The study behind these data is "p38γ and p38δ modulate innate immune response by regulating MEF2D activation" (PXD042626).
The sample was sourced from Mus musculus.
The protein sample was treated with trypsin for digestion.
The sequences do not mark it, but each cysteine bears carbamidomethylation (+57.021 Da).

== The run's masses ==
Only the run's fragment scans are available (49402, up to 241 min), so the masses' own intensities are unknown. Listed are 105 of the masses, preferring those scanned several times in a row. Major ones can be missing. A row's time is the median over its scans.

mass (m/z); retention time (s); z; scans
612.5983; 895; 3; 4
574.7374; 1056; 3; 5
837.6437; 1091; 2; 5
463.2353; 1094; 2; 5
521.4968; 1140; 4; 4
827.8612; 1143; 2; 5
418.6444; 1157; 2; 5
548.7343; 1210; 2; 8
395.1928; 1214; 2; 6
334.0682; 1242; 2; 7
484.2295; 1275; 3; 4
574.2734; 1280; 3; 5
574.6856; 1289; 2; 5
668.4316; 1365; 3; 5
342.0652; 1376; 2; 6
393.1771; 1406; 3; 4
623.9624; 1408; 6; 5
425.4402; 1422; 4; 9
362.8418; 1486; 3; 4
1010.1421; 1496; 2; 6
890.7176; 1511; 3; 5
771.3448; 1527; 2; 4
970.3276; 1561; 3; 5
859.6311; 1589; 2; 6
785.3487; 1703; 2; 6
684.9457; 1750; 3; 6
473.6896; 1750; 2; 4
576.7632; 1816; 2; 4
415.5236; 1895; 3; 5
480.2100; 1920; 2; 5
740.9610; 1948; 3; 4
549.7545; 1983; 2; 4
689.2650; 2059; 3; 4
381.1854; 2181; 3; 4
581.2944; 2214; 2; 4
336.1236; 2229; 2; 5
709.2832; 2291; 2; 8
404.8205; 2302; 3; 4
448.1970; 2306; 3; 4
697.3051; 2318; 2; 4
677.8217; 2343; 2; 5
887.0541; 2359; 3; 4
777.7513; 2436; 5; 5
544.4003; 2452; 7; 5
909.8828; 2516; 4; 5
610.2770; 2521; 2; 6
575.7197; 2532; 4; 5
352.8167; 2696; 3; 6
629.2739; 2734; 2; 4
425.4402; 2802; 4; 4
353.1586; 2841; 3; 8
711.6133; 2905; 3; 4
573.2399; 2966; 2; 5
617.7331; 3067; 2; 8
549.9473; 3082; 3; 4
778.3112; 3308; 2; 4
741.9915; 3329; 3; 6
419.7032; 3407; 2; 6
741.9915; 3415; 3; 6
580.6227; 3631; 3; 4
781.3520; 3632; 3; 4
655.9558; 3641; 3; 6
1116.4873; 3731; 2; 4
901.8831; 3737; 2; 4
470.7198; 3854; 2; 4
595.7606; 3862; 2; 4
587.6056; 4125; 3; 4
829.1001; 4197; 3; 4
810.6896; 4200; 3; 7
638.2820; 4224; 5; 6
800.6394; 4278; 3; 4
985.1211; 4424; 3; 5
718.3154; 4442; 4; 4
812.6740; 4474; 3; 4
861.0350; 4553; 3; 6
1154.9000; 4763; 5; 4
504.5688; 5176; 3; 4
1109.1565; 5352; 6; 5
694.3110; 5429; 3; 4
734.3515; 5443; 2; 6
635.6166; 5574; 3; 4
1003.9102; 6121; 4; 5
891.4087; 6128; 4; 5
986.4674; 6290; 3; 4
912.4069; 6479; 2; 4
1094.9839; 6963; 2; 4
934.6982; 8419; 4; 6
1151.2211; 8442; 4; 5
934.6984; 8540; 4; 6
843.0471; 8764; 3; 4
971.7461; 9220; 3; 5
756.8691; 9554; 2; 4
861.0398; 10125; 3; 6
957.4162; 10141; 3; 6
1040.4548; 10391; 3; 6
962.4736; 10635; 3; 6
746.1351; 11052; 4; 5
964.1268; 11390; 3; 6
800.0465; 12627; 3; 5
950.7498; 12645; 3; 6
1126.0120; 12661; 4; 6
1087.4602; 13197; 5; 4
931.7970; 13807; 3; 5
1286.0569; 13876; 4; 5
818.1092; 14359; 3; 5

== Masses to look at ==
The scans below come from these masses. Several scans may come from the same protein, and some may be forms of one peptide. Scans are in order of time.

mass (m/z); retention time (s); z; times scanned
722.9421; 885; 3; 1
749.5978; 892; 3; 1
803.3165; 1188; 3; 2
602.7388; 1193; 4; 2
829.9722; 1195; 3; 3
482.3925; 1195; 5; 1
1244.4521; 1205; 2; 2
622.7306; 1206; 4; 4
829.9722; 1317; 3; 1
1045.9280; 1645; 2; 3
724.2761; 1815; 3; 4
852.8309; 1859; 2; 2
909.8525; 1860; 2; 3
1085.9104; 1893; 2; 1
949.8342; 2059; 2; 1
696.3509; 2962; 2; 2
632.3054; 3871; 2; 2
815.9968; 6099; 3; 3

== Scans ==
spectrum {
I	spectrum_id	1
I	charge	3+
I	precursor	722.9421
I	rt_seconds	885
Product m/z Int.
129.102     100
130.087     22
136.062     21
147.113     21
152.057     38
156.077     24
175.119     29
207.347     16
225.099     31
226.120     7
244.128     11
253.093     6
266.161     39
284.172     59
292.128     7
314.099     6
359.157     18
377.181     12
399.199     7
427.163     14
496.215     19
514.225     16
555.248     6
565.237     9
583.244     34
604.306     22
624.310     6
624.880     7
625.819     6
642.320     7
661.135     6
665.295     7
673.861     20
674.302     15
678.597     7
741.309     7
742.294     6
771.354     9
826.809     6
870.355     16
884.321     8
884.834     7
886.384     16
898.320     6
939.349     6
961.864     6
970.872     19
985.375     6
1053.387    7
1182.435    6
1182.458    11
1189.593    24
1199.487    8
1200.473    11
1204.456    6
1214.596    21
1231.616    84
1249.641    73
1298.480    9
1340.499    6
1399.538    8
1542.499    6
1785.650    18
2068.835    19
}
Fragment ions: 147.113: y1 | 284.172: y2 | 399.199: y3 | 514.225: y4 | 642.320: y5 | 771.354: y6 | 886.384: y7 | 1182.435: y9 | 244.128: b2 | 359.157: b3 | 583.244: b5 | 292.128: b5 2+ | 741.309: b7 | 870.355: b8 | 985.375: b9 | 129.102: y1-H2O | 130.087: y1-NH3 | 266.161: y2-H2O | 496.215: y4-H2O | 624.310: y5-H2O | 377.181: y6-H2O 2+ | 1199.487: y10-H3PO4 | 1399.538: y12-H3PO4 | 970.872: y17-H3PO4 2+ | 226.120: b2-H2O | 565.237: b5-H2O | 427.163: b8-NH3 2+ | 1298.480: b12-H3PO4 | 1785.650: b16-H3PO4 | 961.864: b17-H3PO4 2+ | 555.248: a5
Rank 1: KDDSHSAEDS[Phospho]EDEKDDHK (prob. 0.99)
From: Nuclear ubiquitous casein and cyclin-dependent kinase substrate 1 (Nucks1, Q80XU3)

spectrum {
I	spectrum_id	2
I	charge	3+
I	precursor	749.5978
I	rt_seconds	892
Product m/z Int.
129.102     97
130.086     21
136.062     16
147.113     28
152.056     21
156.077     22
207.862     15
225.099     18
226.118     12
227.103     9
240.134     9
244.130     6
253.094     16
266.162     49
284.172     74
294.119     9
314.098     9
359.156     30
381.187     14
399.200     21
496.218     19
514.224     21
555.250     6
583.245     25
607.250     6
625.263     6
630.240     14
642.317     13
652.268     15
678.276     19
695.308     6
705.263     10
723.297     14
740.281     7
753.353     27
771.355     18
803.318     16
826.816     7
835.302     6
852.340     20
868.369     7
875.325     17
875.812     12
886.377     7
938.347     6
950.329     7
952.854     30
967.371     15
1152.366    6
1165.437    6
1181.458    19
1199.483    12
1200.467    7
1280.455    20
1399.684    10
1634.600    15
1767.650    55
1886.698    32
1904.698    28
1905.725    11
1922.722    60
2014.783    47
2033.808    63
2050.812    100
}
Relative to scan 1, this peptide measures about 79.97 Da heavier. Recurring here: scan 1's b5, y1, y2, y3, y4, y5, y6 and y7. Moved by the same mass: scan 1's b8 to 950.329.
Fragment ions: 147.113: y1 | 284.172: y2 | 399.200: y3 | 514.224: y4 | 642.317: y5 | 771.355: y6 | 886.377: y7 | 244.130: b2 | 359.156: b3 | 583.245: b5 | 950.329: b8 | 129.102: y1-H2O | 130.086: y1-NH3 | 266.162: y2-H2O | 381.187: y3-H2O | 496.218: y4-H2O | 753.353: y6-H2O | 868.369: y7-H2O | 1199.483: y10-H3PO4 | 1280.455: y10-NH3 | 740.281: y12-H2O 2+ | 226.118: b2-H2O | 227.103: b2-NH3 | 652.268: b6-H3PO4 | 723.297: b7-H3PO4 | 852.340: b8-H3PO4 | 967.371: b9-H3PO4 | 875.812: b15-H3PO4 2+ | 555.250: a5
Rank 1: KDDSHS[Phospho]AEDS[Phospho]EDEKDDHK (prob. 0.90) / KDDS[Phospho]HSAEDS[Phospho]EDEKDDHK (prob. 0.05)
Same sequence; the site is what is uncertain.
From: Nuclear ubiquitous casein and cyclin-dependent kinase substrate 1 (Nucks1, Q80XU3)

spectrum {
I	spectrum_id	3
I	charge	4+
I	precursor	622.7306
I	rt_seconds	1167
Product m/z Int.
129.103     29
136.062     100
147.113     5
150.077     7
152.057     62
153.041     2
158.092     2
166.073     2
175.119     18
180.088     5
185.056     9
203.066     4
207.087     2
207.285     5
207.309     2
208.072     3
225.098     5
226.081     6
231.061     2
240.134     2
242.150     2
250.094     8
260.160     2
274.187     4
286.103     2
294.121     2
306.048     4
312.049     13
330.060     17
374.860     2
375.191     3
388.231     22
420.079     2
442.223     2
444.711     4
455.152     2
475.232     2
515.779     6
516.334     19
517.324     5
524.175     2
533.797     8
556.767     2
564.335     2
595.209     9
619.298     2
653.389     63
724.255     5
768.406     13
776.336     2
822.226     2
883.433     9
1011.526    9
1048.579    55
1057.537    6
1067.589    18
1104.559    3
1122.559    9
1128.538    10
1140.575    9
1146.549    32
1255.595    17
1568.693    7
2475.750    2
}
Fragment ions: 175.119: y1 | 274.187: y2 | 388.231: y3 | 516.334: y4 | 653.389: y5 | 768.406: y6 | 883.433: y7 | 442.223: y7 2+ | 1011.526: y8 | 1140.575: y9 | 1255.595: y10 | 776.336: y12 2+ | 231.061: b2 | 455.152: b4 | 822.226: b7 | 158.092: y1-NH3 | 1122.559: y9-H2O | 619.298: y10-H2O 2+ | 1568.693: y13-H3PO4 | 524.175: b5-H3PO4 | 595.209: b6-H3PO4 | 724.255: b7-H3PO4 | 203.066: a2
Rank 1: DDSHS[Phospho]AEDS[Phospho]EDEKDDHKNVR (prob. 0.90) / DDS[Phospho]HSAEDS[Phospho]EDEKDDHKNVR (prob. 0.05)
Same sequence; the site is what is uncertain.
From: Nuclear ubiquitous casein and cyclin-dependent kinase substrate 1 (Nucks1, Q80XU3)

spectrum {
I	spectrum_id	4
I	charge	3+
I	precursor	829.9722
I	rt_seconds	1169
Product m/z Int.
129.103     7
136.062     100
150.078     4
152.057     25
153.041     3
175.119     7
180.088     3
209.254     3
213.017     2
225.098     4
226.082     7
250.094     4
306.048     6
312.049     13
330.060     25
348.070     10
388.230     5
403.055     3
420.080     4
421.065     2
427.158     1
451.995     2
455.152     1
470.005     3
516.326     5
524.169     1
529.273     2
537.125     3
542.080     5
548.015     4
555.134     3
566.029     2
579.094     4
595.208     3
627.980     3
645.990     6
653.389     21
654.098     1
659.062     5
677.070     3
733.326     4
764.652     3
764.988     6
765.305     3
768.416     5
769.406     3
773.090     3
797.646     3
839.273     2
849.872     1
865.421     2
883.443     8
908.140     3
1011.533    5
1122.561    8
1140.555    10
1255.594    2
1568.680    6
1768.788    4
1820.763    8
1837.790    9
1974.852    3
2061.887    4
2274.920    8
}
Same neutral mass as scan 3, at another charge and at about the same time. Shared peaks include that scan's y3, y4, y5, y6, y7, y8, y9 and y10.
Fragment ions: 175.119: y1 | 388.230: y3 | 516.326: y4 | 653.389: y5 | 768.416: y6 | 883.443: y7 | 1011.533: y8 | 1140.555: y9 | 1255.594: y10 | 455.152: b4 | 865.421: y7-H2O | 1122.561: y9-H2O | 1568.680: y13-H3PO4 | 1768.788: y15-H3PO4 | 2274.920: y19-H3PO4 | 524.169: b5-H3PO4 | 595.208: b6-H3PO4 | 839.273: b8-H3PO4 | 427.158: a4
Rank 1: DDSHS[Phospho]AEDS[Phospho]EDEKDDHKNVR (prob. 0.95)
From: Nuclear ubiquitous casein and cyclin-dependent kinase substrate 1 (Nucks1, Q80XU3)

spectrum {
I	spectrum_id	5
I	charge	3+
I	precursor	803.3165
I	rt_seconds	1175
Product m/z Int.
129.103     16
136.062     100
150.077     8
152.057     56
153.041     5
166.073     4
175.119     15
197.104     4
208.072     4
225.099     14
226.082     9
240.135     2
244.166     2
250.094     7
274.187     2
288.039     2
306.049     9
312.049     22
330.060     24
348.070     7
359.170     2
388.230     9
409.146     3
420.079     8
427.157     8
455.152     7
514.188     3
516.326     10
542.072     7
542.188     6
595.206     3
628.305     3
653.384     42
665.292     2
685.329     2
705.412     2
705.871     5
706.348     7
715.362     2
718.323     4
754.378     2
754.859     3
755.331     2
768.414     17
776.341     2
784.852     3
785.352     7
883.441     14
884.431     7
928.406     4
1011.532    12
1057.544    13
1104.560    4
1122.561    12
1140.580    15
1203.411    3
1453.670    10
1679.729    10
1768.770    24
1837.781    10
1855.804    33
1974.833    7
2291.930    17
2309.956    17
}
Relative to scan 3, this peptide measures about 79.97 Da lighter. The peaks in common include that scan's y2, y3, y4, y5, y6, y7, y8 and y9.
Fragment ions: 175.119: y1 | 274.187: y2 | 388.230: y3 | 516.326: y4 | 653.384: y5 | 768.414: y6 | 883.441: y7 | 1011.532: y8 | 1140.580: y9 | 628.305: y10 2+ | 455.152: b4 | 542.188: b5 | 1122.561: y9-H2O | 1453.670: y12-H3PO4 | 784.852: y13-H3PO4 2+ | 1768.770: y15-H3PO4 | 1855.804: y16-H3PO4 | 928.406: y16-H3PO4 2+ | 595.206: b6-H2O | 427.157: a4 | 514.188: a5
Rank 1: DDSHSAEDS[Phospho]EDEKDDHKNVR (prob. 0.98)
From: Nuclear ubiquitous casein and cyclin-dependent kinase substrate 1 (Nucks1, Q80XU3)

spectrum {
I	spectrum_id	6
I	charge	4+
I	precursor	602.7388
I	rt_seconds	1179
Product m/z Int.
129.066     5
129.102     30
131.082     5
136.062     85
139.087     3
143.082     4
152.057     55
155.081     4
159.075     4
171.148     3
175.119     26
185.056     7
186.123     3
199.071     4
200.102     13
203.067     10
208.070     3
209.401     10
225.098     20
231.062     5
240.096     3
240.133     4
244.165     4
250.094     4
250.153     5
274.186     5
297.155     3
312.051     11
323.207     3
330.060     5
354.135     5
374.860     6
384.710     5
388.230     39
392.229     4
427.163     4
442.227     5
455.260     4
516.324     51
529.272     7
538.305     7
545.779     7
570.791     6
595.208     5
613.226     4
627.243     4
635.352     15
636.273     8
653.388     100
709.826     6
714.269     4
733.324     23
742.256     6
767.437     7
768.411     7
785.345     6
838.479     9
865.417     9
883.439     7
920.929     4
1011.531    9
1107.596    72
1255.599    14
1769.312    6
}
Same neutral mass as scan 5, at another charge and at about the same time. The peaks in common include scan 5's y1, y2, y3, y4, y5, y6, y7 and y8.
Fragment ions: 175.119: y1 | 274.186: y2 | 388.230: y3 | 516.324: y4 | 653.388: y5 | 768.411: y6 | 384.710: y6 2+ | 883.439: y7 | 442.227: y7 2+ | 1011.531: y8 | 570.791: y9 2+ | 1255.599: y10 | 231.062: b2 | 613.226: b6 | 742.256: b7 | 250.153: y4-NH3 2+ | 865.417: y7-H2O | 595.208: b6-H2O | 714.269: b13-H3PO4 2+ | 203.067: a2
Rank 1: DDSHSAEDS[Phospho]EDEKDDHKNVR (prob. 0.80) / DDSHS[Phospho]AEDSEDEKDDHKNVR (prob. 0.10) / DDS[Phospho]HSAEDSEDEKDDHKNVR (prob. 0.05)
Same sequence; the site is what is uncertain.
From: Nuclear ubiquitous casein and cyclin-dependent kinase substrate 1 (Nucks1, Q80XU3)

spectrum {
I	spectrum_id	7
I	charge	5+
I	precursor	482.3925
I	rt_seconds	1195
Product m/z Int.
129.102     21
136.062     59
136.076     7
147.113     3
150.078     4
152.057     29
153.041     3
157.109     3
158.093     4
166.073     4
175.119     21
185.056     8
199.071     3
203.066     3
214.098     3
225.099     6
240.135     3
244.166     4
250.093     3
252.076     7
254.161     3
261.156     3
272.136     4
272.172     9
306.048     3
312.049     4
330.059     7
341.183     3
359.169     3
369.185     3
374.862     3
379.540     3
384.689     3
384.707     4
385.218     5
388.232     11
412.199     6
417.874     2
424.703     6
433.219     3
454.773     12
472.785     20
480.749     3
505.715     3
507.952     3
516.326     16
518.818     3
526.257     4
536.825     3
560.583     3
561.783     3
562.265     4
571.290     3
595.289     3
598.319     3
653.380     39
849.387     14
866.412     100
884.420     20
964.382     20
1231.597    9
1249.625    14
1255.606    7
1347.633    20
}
Fragment ions: 175.119: y1 | 388.232: y3 | 516.326: y4 | 653.380: y5 | 384.707: y6 2+ | 1255.606: y10 | 157.109: y1-H2O | 158.093: y1-NH3 | 866.412: y7-NH3 | 433.219: y7-H2O 2+ | 561.783: y9-H2O 2+ | 203.066: a2
Rank 1: DDSHSAEDS[Phospho]EDEKDDHKNVR (prob. 0.45) / DDSHS[Phospho]AEDSEDEKDDHKNVR (prob. 0.25) / DDS[Phospho]HSAEDSEDEKDDHKNVR (prob. 0.15)
Same sequence; the site is what is uncertain.
From: Nuclear ubiquitous casein and cyclin-dependent kinase substrate 1 (Nucks1, Q80XU3)

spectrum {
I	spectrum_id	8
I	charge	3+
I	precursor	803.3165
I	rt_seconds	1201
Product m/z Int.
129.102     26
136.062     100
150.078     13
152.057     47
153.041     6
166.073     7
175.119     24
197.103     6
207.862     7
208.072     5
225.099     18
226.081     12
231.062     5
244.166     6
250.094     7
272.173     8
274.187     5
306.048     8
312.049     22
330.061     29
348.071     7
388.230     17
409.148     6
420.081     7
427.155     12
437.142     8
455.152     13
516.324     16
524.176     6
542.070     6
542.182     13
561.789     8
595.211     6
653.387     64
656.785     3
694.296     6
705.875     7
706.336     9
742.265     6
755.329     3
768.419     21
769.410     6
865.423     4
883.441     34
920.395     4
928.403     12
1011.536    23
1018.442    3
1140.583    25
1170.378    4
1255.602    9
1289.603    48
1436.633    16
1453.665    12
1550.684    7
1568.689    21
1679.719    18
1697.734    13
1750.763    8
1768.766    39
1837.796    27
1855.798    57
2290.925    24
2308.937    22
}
Same precursor as scan 5 and at about the same time. The peaks in common include that scan's y2, y3, y4, y5, y6, y7, y8 and y9.
Fragment ions: 175.119: y1 | 274.187: y2 | 388.230: y3 | 516.324: y4 | 653.387: y5 | 768.419: y6 | 883.441: y7 | 1011.536: y8 | 1140.583: y9 | 1255.602: y10 | 231.062: b2 | 455.152: b4 | 542.182: b5 | 742.265: b7 | 865.423: y7-H2O | 561.789: y9-H2O 2+ | 1453.665: y12-H3PO4 | 1568.689: y13-H3PO4 | 1697.734: y14-H3PO4 | 1768.766: y15-H3PO4 | 1855.798: y16-H3PO4 | 928.403: y16-H3PO4 2+ | 437.142: b4-H2O | 524.176: b5-H2O | 595.211: b6-H2O | 1170.378: b11-H3PO4 | 427.155: a4 | 197.103: int(SH-CO) | 225.099: int(SH)
Rank 1: DDSHSAEDS[Phospho]EDEKDDHKNVR (prob. 0.99)
From: Nuclear ubiquitous casein and cyclin-dependent kinase substrate 1 (Nucks1, Q80XU3)

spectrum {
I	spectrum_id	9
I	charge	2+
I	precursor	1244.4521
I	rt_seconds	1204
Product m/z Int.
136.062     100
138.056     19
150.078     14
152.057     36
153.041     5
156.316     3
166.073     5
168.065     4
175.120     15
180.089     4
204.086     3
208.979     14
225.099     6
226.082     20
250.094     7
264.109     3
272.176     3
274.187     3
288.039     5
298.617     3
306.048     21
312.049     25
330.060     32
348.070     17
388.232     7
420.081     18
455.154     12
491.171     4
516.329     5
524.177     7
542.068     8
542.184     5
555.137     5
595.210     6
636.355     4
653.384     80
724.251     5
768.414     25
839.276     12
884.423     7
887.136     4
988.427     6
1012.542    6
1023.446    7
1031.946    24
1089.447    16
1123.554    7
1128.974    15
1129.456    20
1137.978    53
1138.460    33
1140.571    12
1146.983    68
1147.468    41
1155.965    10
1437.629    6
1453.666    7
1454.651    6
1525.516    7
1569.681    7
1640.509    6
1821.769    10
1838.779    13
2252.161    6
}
The same neutral mass as scan 3, at another charge. Shared peaks include that scan's b4, y1, y2, y3, y4, y5, y6 and y9.
Fragment ions: 175.120: y1 | 274.187: y2 | 388.232: y3 | 516.329: y4 | 653.384: y5 | 768.414: y6 | 1140.571: y9 | 455.154: b4 | 636.355: y5-NH3 | 1123.554: y9-NH3 | 1453.666: y12-H3PO4 | 524.177: b5-H3PO4 | 595.210: b6-H3PO4 | 724.251: b7-H3PO4 | 839.276: b8-H3PO4
Rank 1: DDSHS[Phospho]AEDS[Phospho]EDEKDDHKNVR (prob. 0.95)
From: Nuclear ubiquitous casein and cyclin-dependent kinase substrate 1 (Nucks1, Q80XU3)

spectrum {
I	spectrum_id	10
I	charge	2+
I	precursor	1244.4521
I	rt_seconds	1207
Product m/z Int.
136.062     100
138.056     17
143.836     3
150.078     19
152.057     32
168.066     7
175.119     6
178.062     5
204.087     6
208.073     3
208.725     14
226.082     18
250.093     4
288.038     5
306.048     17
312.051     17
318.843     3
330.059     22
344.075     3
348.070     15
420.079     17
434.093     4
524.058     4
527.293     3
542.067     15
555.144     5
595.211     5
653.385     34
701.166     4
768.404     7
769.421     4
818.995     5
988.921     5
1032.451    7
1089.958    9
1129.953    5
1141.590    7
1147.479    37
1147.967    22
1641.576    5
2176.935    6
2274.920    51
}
Fragment ions: 175.119: y1 | 653.385: y5 | 768.404: y6 | 2274.920: y19-H3PO4 | 595.211: b6-H3PO4
Rank 1: DDS[Phospho]HSAEDS[Phospho]EDEKDDHKNVR (prob. 0.45) / DDSHS[Phospho]AEDS[Phospho]EDEKDDHKNVR (prob. 0.40) / something else (prob. 0.15)
Same sequence; the site is what is uncertain.
From: Nuclear ubiquitous casein and cyclin-dependent kinase substrate 1 (Nucks1, Q80XU3)

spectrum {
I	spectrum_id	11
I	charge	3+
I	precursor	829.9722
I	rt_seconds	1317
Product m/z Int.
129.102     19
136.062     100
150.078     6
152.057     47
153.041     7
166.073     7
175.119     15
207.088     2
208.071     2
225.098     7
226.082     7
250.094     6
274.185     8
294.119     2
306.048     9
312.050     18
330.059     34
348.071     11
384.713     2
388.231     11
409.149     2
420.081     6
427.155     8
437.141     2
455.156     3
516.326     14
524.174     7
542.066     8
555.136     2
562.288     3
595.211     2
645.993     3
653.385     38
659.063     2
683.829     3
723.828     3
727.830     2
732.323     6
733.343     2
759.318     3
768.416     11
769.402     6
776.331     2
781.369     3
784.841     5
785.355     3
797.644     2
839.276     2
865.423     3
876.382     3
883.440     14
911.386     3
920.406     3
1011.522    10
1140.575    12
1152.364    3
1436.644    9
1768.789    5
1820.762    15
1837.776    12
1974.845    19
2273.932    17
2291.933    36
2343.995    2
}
Same precursor as scan 4, but 2 min later. Shared peaks include scan 4's y1, y3, y4, y5, y6, y7, y8 and y9.
Fragment ions: 175.119: y1 | 274.185: y2 | 388.231: y3 | 516.326: y4 | 653.385: y5 | 768.416: y6 | 384.713: y6 2+ | 883.440: y7 | 1011.522: y8 | 1140.575: y9 | 776.331: y12 2+ | 455.156: b4 | 865.423: y7-H2O | 562.288: y9-NH3 2+ | 683.829: y11-H2O 2+ | 784.841: y13-H3PO4 2+ | 1768.789: y15-H3PO4 | 437.141: b4-H2O | 524.174: b5-H3PO4 | 595.211: b6-H3PO4 | 839.276: b8-H3PO4 | 427.155: a4
Rank 1: DDSHS[Phospho]AEDS[Phospho]EDEKDDHKNVR (prob. 0.90) / DDS[Phospho]HSAEDS[Phospho]EDEKDDHKNVR (prob. 0.10)
Same sequence; the site is what is uncertain.
From: Nuclear ubiquitous casein and cyclin-dependent kinase substrate 1 (Nucks1, Q80XU3)

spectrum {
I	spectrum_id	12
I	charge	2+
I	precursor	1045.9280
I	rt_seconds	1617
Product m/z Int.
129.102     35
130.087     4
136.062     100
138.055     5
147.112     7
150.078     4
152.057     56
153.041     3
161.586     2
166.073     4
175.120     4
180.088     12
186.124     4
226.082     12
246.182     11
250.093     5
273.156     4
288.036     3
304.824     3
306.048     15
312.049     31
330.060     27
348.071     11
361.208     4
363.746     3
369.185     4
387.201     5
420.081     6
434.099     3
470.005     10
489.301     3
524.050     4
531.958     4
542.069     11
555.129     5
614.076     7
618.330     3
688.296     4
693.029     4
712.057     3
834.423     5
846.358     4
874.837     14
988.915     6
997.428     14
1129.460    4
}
Fragment ions: 147.112: y1 | 246.182: y2 | 361.208: y3 | 489.301: y4 | 834.423: y7 | 273.156: b3 | 387.201: b4 | 846.358: b8 | 129.102: y1-H2O | 130.087: y1-NH3 | 369.185: b4-H2O
Rank 1: SGKNSQEDS[Phospho]EDSEEKDVK (prob. 0.85) / something else (prob. 0.15)
From: Nuclear ubiquitous casein and cyclin-dependent kinase substrate 1 (Nucks1, Q80XU3)

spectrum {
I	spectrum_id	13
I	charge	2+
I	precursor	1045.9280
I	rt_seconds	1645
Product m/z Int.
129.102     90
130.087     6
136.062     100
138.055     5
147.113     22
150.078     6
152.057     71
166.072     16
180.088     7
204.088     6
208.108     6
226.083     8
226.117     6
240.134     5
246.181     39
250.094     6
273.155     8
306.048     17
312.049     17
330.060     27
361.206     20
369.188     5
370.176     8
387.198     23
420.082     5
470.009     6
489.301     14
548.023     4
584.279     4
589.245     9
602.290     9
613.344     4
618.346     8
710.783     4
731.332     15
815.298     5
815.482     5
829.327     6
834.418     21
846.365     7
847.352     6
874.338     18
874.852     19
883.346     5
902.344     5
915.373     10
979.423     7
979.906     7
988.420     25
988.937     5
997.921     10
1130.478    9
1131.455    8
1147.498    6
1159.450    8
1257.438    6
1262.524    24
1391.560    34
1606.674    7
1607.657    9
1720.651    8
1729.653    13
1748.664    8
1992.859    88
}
The same precursor as scan 12 and at about the same time. Recurring here: that scan's b3, b4, b8, y1, y2, y3, y4 and y7.
Fragment ions: 147.113: y1 | 246.181: y2 | 361.206: y3 | 489.301: y4 | 618.346: y5 | 834.418: y7 | 273.155: b3 | 387.198: b4 | 602.290: b6 | 731.332: b7 | 846.365: b8 | 1257.438: b11 | 129.102: y1-H2O | 130.087: y1-NH3 | 1147.498: y10-H3PO4 | 1262.524: y11-H3PO4 | 1606.674: y14-H3PO4 | 369.188: b4-H2O | 370.176: b4-NH3 | 584.279: b6-H2O | 829.327: b8-NH3 | 915.373: b9-H3PO4 | 1159.450: b11-H3PO4 | 874.338: b16-H3PO4 2+
Rank 1: SGKNSQEDS[Phospho]EDSEEKDVK (prob. 0.99)
From: Nuclear ubiquitous casein and cyclin-dependent kinase substrate 1 (Nucks1, Q80XU3)

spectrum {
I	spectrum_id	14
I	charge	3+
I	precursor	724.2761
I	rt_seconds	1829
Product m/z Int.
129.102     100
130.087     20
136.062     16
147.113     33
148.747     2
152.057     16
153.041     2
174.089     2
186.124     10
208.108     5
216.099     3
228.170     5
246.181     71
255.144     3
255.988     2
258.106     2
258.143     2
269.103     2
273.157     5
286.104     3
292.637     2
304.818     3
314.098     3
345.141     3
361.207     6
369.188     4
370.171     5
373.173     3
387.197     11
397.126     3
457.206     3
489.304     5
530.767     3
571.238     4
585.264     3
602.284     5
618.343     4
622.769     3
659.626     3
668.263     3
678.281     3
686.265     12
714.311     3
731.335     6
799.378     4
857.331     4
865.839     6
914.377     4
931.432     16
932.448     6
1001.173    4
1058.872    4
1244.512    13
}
Against scan 12, the neutral mass is about 79.97 Da heavier. Recurring here: scan 12's b3, b4, y1, y2, y3 and y4. Moved by the same mass: scan 12's y7 to 914.377.
Fragment ions: 147.113: y1 | 246.181: y2 | 361.207: y3 | 489.304: y4 | 618.343: y5 | 914.377: y7 | 273.157: b3 | 387.197: b4 | 602.284: b6 | 731.335: b7 | 129.102: y1-H2O | 130.087: y1-NH3 | 228.170: y2-H2O | 931.432: y8-H3PO4 | 255.144: b3-H2O | 369.188: b4-H2O | 370.171: b4-NH3 | 457.206: b5-NH3 | 585.264: b6-NH3 | 714.311: b7-NH3 | 186.124: int(GK) | 216.099: int(SQ) | 258.106: int(QE) | 258.143: int(EK) | 345.141: int(SQE) | 373.173: int(EKD)
Rank 1: SGKNSQEDS[Phospho]EDS[Phospho]EEKDVK (prob. 0.99)
From: Nuclear ubiquitous casein and cyclin-dependent kinase substrate 1 (Nucks1, Q80XU3)

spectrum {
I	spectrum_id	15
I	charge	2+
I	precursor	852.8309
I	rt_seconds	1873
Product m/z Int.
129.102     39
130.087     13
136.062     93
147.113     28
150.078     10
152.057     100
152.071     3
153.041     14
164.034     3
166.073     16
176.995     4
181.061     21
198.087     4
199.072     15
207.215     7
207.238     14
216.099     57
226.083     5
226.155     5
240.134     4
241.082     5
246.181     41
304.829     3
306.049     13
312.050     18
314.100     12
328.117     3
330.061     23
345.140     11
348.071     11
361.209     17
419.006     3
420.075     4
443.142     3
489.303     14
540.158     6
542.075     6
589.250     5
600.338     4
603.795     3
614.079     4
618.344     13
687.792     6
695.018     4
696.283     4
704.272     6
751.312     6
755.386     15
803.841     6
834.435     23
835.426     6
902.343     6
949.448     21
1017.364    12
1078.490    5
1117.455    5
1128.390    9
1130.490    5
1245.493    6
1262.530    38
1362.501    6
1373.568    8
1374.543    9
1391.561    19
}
Relative to scan 12, this peptide measures about 386.19 Da lighter. Shared peaks include scan 12's y1, y2, y3 and y4.
Fragment ions: 147.113: y1 | 246.181: y2 | 361.209: y3 | 489.303: y4 | 618.344: y5 | 949.448: y8 | 1078.490: y9 | 1245.493: y10 | 216.099: b2 | 345.140: b3 | 129.102: y1-H2O | 130.087: y1-NH3 | 600.338: y5-H2O | 1262.530: y11-H3PO4 | 198.087: b2-H2O | 199.072: b2-NH3 | 328.117: b3-NH3 | 443.142: b4-NH3 | 803.841: p-H3PO4 2+
Rank 1: SQEDS[Phospho]EDSEEKDVK (prob. 0.99)
From: Nuclear ubiquitous casein and cyclin-dependent kinase substrate 1 (Nucks1, Q80XU3)

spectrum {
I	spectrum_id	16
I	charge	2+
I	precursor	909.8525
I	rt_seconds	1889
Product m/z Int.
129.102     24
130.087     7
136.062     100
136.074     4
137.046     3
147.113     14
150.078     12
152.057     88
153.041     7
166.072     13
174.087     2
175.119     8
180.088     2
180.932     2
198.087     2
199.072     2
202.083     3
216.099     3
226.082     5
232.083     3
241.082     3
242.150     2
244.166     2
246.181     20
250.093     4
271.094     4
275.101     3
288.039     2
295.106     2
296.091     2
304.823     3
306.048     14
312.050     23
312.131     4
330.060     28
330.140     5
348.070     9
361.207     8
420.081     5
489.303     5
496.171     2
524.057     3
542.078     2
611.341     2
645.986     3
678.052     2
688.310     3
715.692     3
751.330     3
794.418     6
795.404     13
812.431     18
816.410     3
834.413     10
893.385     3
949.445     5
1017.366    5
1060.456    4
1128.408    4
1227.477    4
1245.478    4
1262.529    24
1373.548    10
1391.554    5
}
Against scan 15, this peptide measures about 114.04 Da heavier. The peaks in common include scan 15's y1, y2, y3, y4, y8 and y10. Moved by the same mass: that scan's b2 to 330.140 (b3 here).
Fragment ions: 147.113: y1 | 246.181: y2 | 361.207: y3 | 489.303: y4 | 834.413: y7 | 949.445: y8 | 1245.478: y10 | 202.083: b2 | 330.140: b3 | 129.102: y1-H2O | 130.087: y1-NH3 | 816.410: y7-H2O | 1227.477: y10-H2O | 1262.529: y11-H3PO4 | 312.131: b3-H2O | 174.087: a2
Rank 1: NSQEDS[Phospho]EDSEEKDVK (prob. 0.99)
From: Nuclear ubiquitous casein and cyclin-dependent kinase substrate 1 (Nucks1, Q80XU3)

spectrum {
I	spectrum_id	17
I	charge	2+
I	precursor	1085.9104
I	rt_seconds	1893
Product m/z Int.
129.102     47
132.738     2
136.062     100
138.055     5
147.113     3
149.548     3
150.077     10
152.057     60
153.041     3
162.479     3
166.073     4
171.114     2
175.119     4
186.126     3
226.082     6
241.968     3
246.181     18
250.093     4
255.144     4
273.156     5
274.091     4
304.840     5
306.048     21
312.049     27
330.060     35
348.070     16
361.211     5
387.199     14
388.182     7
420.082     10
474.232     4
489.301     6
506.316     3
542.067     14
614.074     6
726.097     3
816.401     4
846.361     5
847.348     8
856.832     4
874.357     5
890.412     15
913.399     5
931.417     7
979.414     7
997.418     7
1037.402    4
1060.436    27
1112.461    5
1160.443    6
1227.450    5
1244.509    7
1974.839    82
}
The same neutral mass as scan 14, in a different charge state. Shared peaks include that scan's b3, b4, y1, y2, y3 and y4.
Fragment ions: 147.113: y1 | 246.181: y2 | 361.211: y3 | 489.301: y4 | 273.156: b3 | 387.199: b4 | 474.232: b5 | 846.361: b8 | 129.102: y1-H2O | 255.144: b3-H2O
Rank 1: SGKNSQEDS[Phospho]EDS[Phospho]EEKDVK (prob. 0.90)
From: Nuclear ubiquitous casein and cyclin-dependent kinase substrate 1 (Nucks1, Q80XU3)

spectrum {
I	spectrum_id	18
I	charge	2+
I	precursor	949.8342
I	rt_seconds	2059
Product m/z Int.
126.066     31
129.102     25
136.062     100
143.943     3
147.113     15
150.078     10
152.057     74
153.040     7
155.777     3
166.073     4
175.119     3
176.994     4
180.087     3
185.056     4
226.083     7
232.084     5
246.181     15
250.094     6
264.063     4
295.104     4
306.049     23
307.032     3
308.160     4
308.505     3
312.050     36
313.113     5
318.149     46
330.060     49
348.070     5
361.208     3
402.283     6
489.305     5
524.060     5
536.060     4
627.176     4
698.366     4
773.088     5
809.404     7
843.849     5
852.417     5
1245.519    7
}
Relative to scan 16, this peptide measures about 79.96 Da heavier. The peaks in common include that scan's y1, y2, y3 and y4.
Fragment ions: 147.113: y1 | 246.181: y2 | 361.208: y3 | 489.305: y4 | 129.102: y1-H2O | 185.056: b2-NH3 | 313.113: b3-NH3
Rank 1: NSQEDS[Phospho]EDS[Phospho]EEKDVK (prob. 0.75) / NS[Phospho]QEDSEDS[Phospho]EEKDVK (prob. 0.10) / something else (prob. 0.15)
Same sequence; the site is what is uncertain.
From: Nuclear ubiquitous casein and cyclin-dependent kinase substrate 1 (Nucks1, Q80XU3)

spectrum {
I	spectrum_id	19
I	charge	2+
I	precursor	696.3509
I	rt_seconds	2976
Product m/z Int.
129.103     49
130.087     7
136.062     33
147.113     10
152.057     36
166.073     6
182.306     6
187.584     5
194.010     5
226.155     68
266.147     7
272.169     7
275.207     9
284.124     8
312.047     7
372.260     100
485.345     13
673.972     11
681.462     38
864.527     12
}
Fragment ions: 147.113: y1 | 275.207: y2 | 372.260: y3 | 485.345: y4 | 681.462: y6 | 129.103: y1-H2O | 130.087: y1-NH3 | 864.527: y8-H3PO4 | 284.124: b3-H2O | 226.155: int(PK)
Rank 1: VSDQNS[Phospho]PVLPKK (prob. 0.90) / VS[Phospho]DQNSPVLPKK (prob. 0.05)
Same sequence; the site is what is uncertain.
From: Ubiquitin carboxyl-terminal hydrolase 24 (Usp24, B1AY13)

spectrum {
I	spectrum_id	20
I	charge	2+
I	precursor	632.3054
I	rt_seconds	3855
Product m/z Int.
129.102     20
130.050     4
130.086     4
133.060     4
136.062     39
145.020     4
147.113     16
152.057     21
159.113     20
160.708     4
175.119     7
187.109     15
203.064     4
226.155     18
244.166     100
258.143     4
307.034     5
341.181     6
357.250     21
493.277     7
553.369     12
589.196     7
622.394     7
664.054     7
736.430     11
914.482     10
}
Compared with scan 19, this peptide measures about 128.09 Da lighter. Shared peaks include that scan's y1. Shifted by that mass: that scan's y3 to 244.166 (y2 here), y4 to 357.250 (y3 here), y6 to 553.369 (y5 here).
Fragment ions: 147.113: y1 | 244.166: y2 | 357.250: y3 | 553.369: y5 | 187.109: b2 | 129.102: y1-H2O | 130.086: y1-NH3 | 226.155: y2-H2O | 622.394: y6-H3PO4 | 736.430: y7-H3PO4 | 159.113: a2
Rank 1: VSDQNS[Phospho]PVLPK (prob. 0.98)
From: Ubiquitin carboxyl-terminal hydrolase 24 (Usp24, B1AY13)

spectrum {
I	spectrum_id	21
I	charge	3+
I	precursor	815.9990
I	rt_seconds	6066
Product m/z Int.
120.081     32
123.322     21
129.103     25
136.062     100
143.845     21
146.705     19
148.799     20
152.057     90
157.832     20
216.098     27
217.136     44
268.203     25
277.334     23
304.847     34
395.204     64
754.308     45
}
Fragment ions: 395.204: y3 | 754.308: y6 | 120.081: immonium F
Rank 1: KVVDYSQFQES[Phospho]DDADEDYGR (prob. 0.35) / KVVDYS[Phospho]QFQESDDADEDYGR (prob. 0.15) / KVVDY[Phospho]SQFQESDDADEDYGR (prob. 0.05) / something else (prob. 0.45)
Same sequence; the site is what is uncertain.
From: Nuclear ubiquitous casein and cyclin-dependent kinase substrate 1 (Nucks1, Q80XU3), if the peptide is right

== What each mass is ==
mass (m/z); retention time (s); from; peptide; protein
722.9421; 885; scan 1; KDDSHSAEDS[Phospho]EDEKDDHK; Nucks1
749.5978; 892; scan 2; KDDSHS[Phospho]AEDS[Phospho]EDEKDDHK (site uncertain); Nucks1
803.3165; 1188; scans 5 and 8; DDSHSAEDS[Phospho]EDEKDDHKNVR; Nucks1
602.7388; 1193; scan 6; DDSHSAEDS[Phospho]EDEKDDHKNVR (site uncertain); Nucks1
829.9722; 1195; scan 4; DDSHS[Phospho]AEDS[Phospho]EDEKDDHKNVR; Nucks1
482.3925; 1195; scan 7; DDSHSAEDS[Phospho]EDEKDDHKNVR (site uncertain); Nucks1
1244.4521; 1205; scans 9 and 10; DDSHS[Phospho]AEDS[Phospho]EDEKDDHKNVR; Nucks1
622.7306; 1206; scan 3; DDSHS[Phospho]AEDS[Phospho]EDEKDDHKNVR (site uncertain); Nucks1
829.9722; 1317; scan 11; DDSHS[Phospho]AEDS[Phospho]EDEKDDHKNVR (site uncertain); Nucks1
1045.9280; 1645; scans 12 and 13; SGKNSQEDS[Phospho]EDSEEKDVK; Nucks1
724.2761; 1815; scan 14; SGKNSQEDS[Phospho]EDS[Phospho]EEKDVK; Nucks1
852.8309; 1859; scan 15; SQEDS[Phospho]EDSEEKDVK; Nucks1
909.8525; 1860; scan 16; NSQEDS[Phospho]EDSEEKDVK; Nucks1
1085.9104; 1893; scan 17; SGKNSQEDS[Phospho]EDS[Phospho]EEKDVK; Nucks1
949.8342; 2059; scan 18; NSQEDS[Phospho]EDS[Phospho]EEKDVK (site uncertain); Nucks1
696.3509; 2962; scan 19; VSDQNS[Phospho]PVLPKK (site uncertain); Usp24
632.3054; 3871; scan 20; VSDQNS[Phospho]PVLPK; Usp24
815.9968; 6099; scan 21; KVVDYSQFQES[Phospho]DDADEDYGR (only a guess); Nucks1, if the peptide is right

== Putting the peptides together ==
- Scans 1, 2, 3, 4, 5, 6, 7, 8, 9, 10, 11, 12, 13, 14, 15, 16, 17 and 18: 5 peptides of Nuclear ubiquitous casein and cyclin-dependent kinase substrate 1 (Nucks1, Q80XU3). These scans cover residues 50-67 and 70-90 of its 234 residues. Scan 21 may belong here too.
- Scans 19 and 20: 2 peptides of Ubiquitin carboxyl-terminal hydrolase 24 (Usp24, B1AY13). These scans cover residues 2039-2050 of its 2617 residues.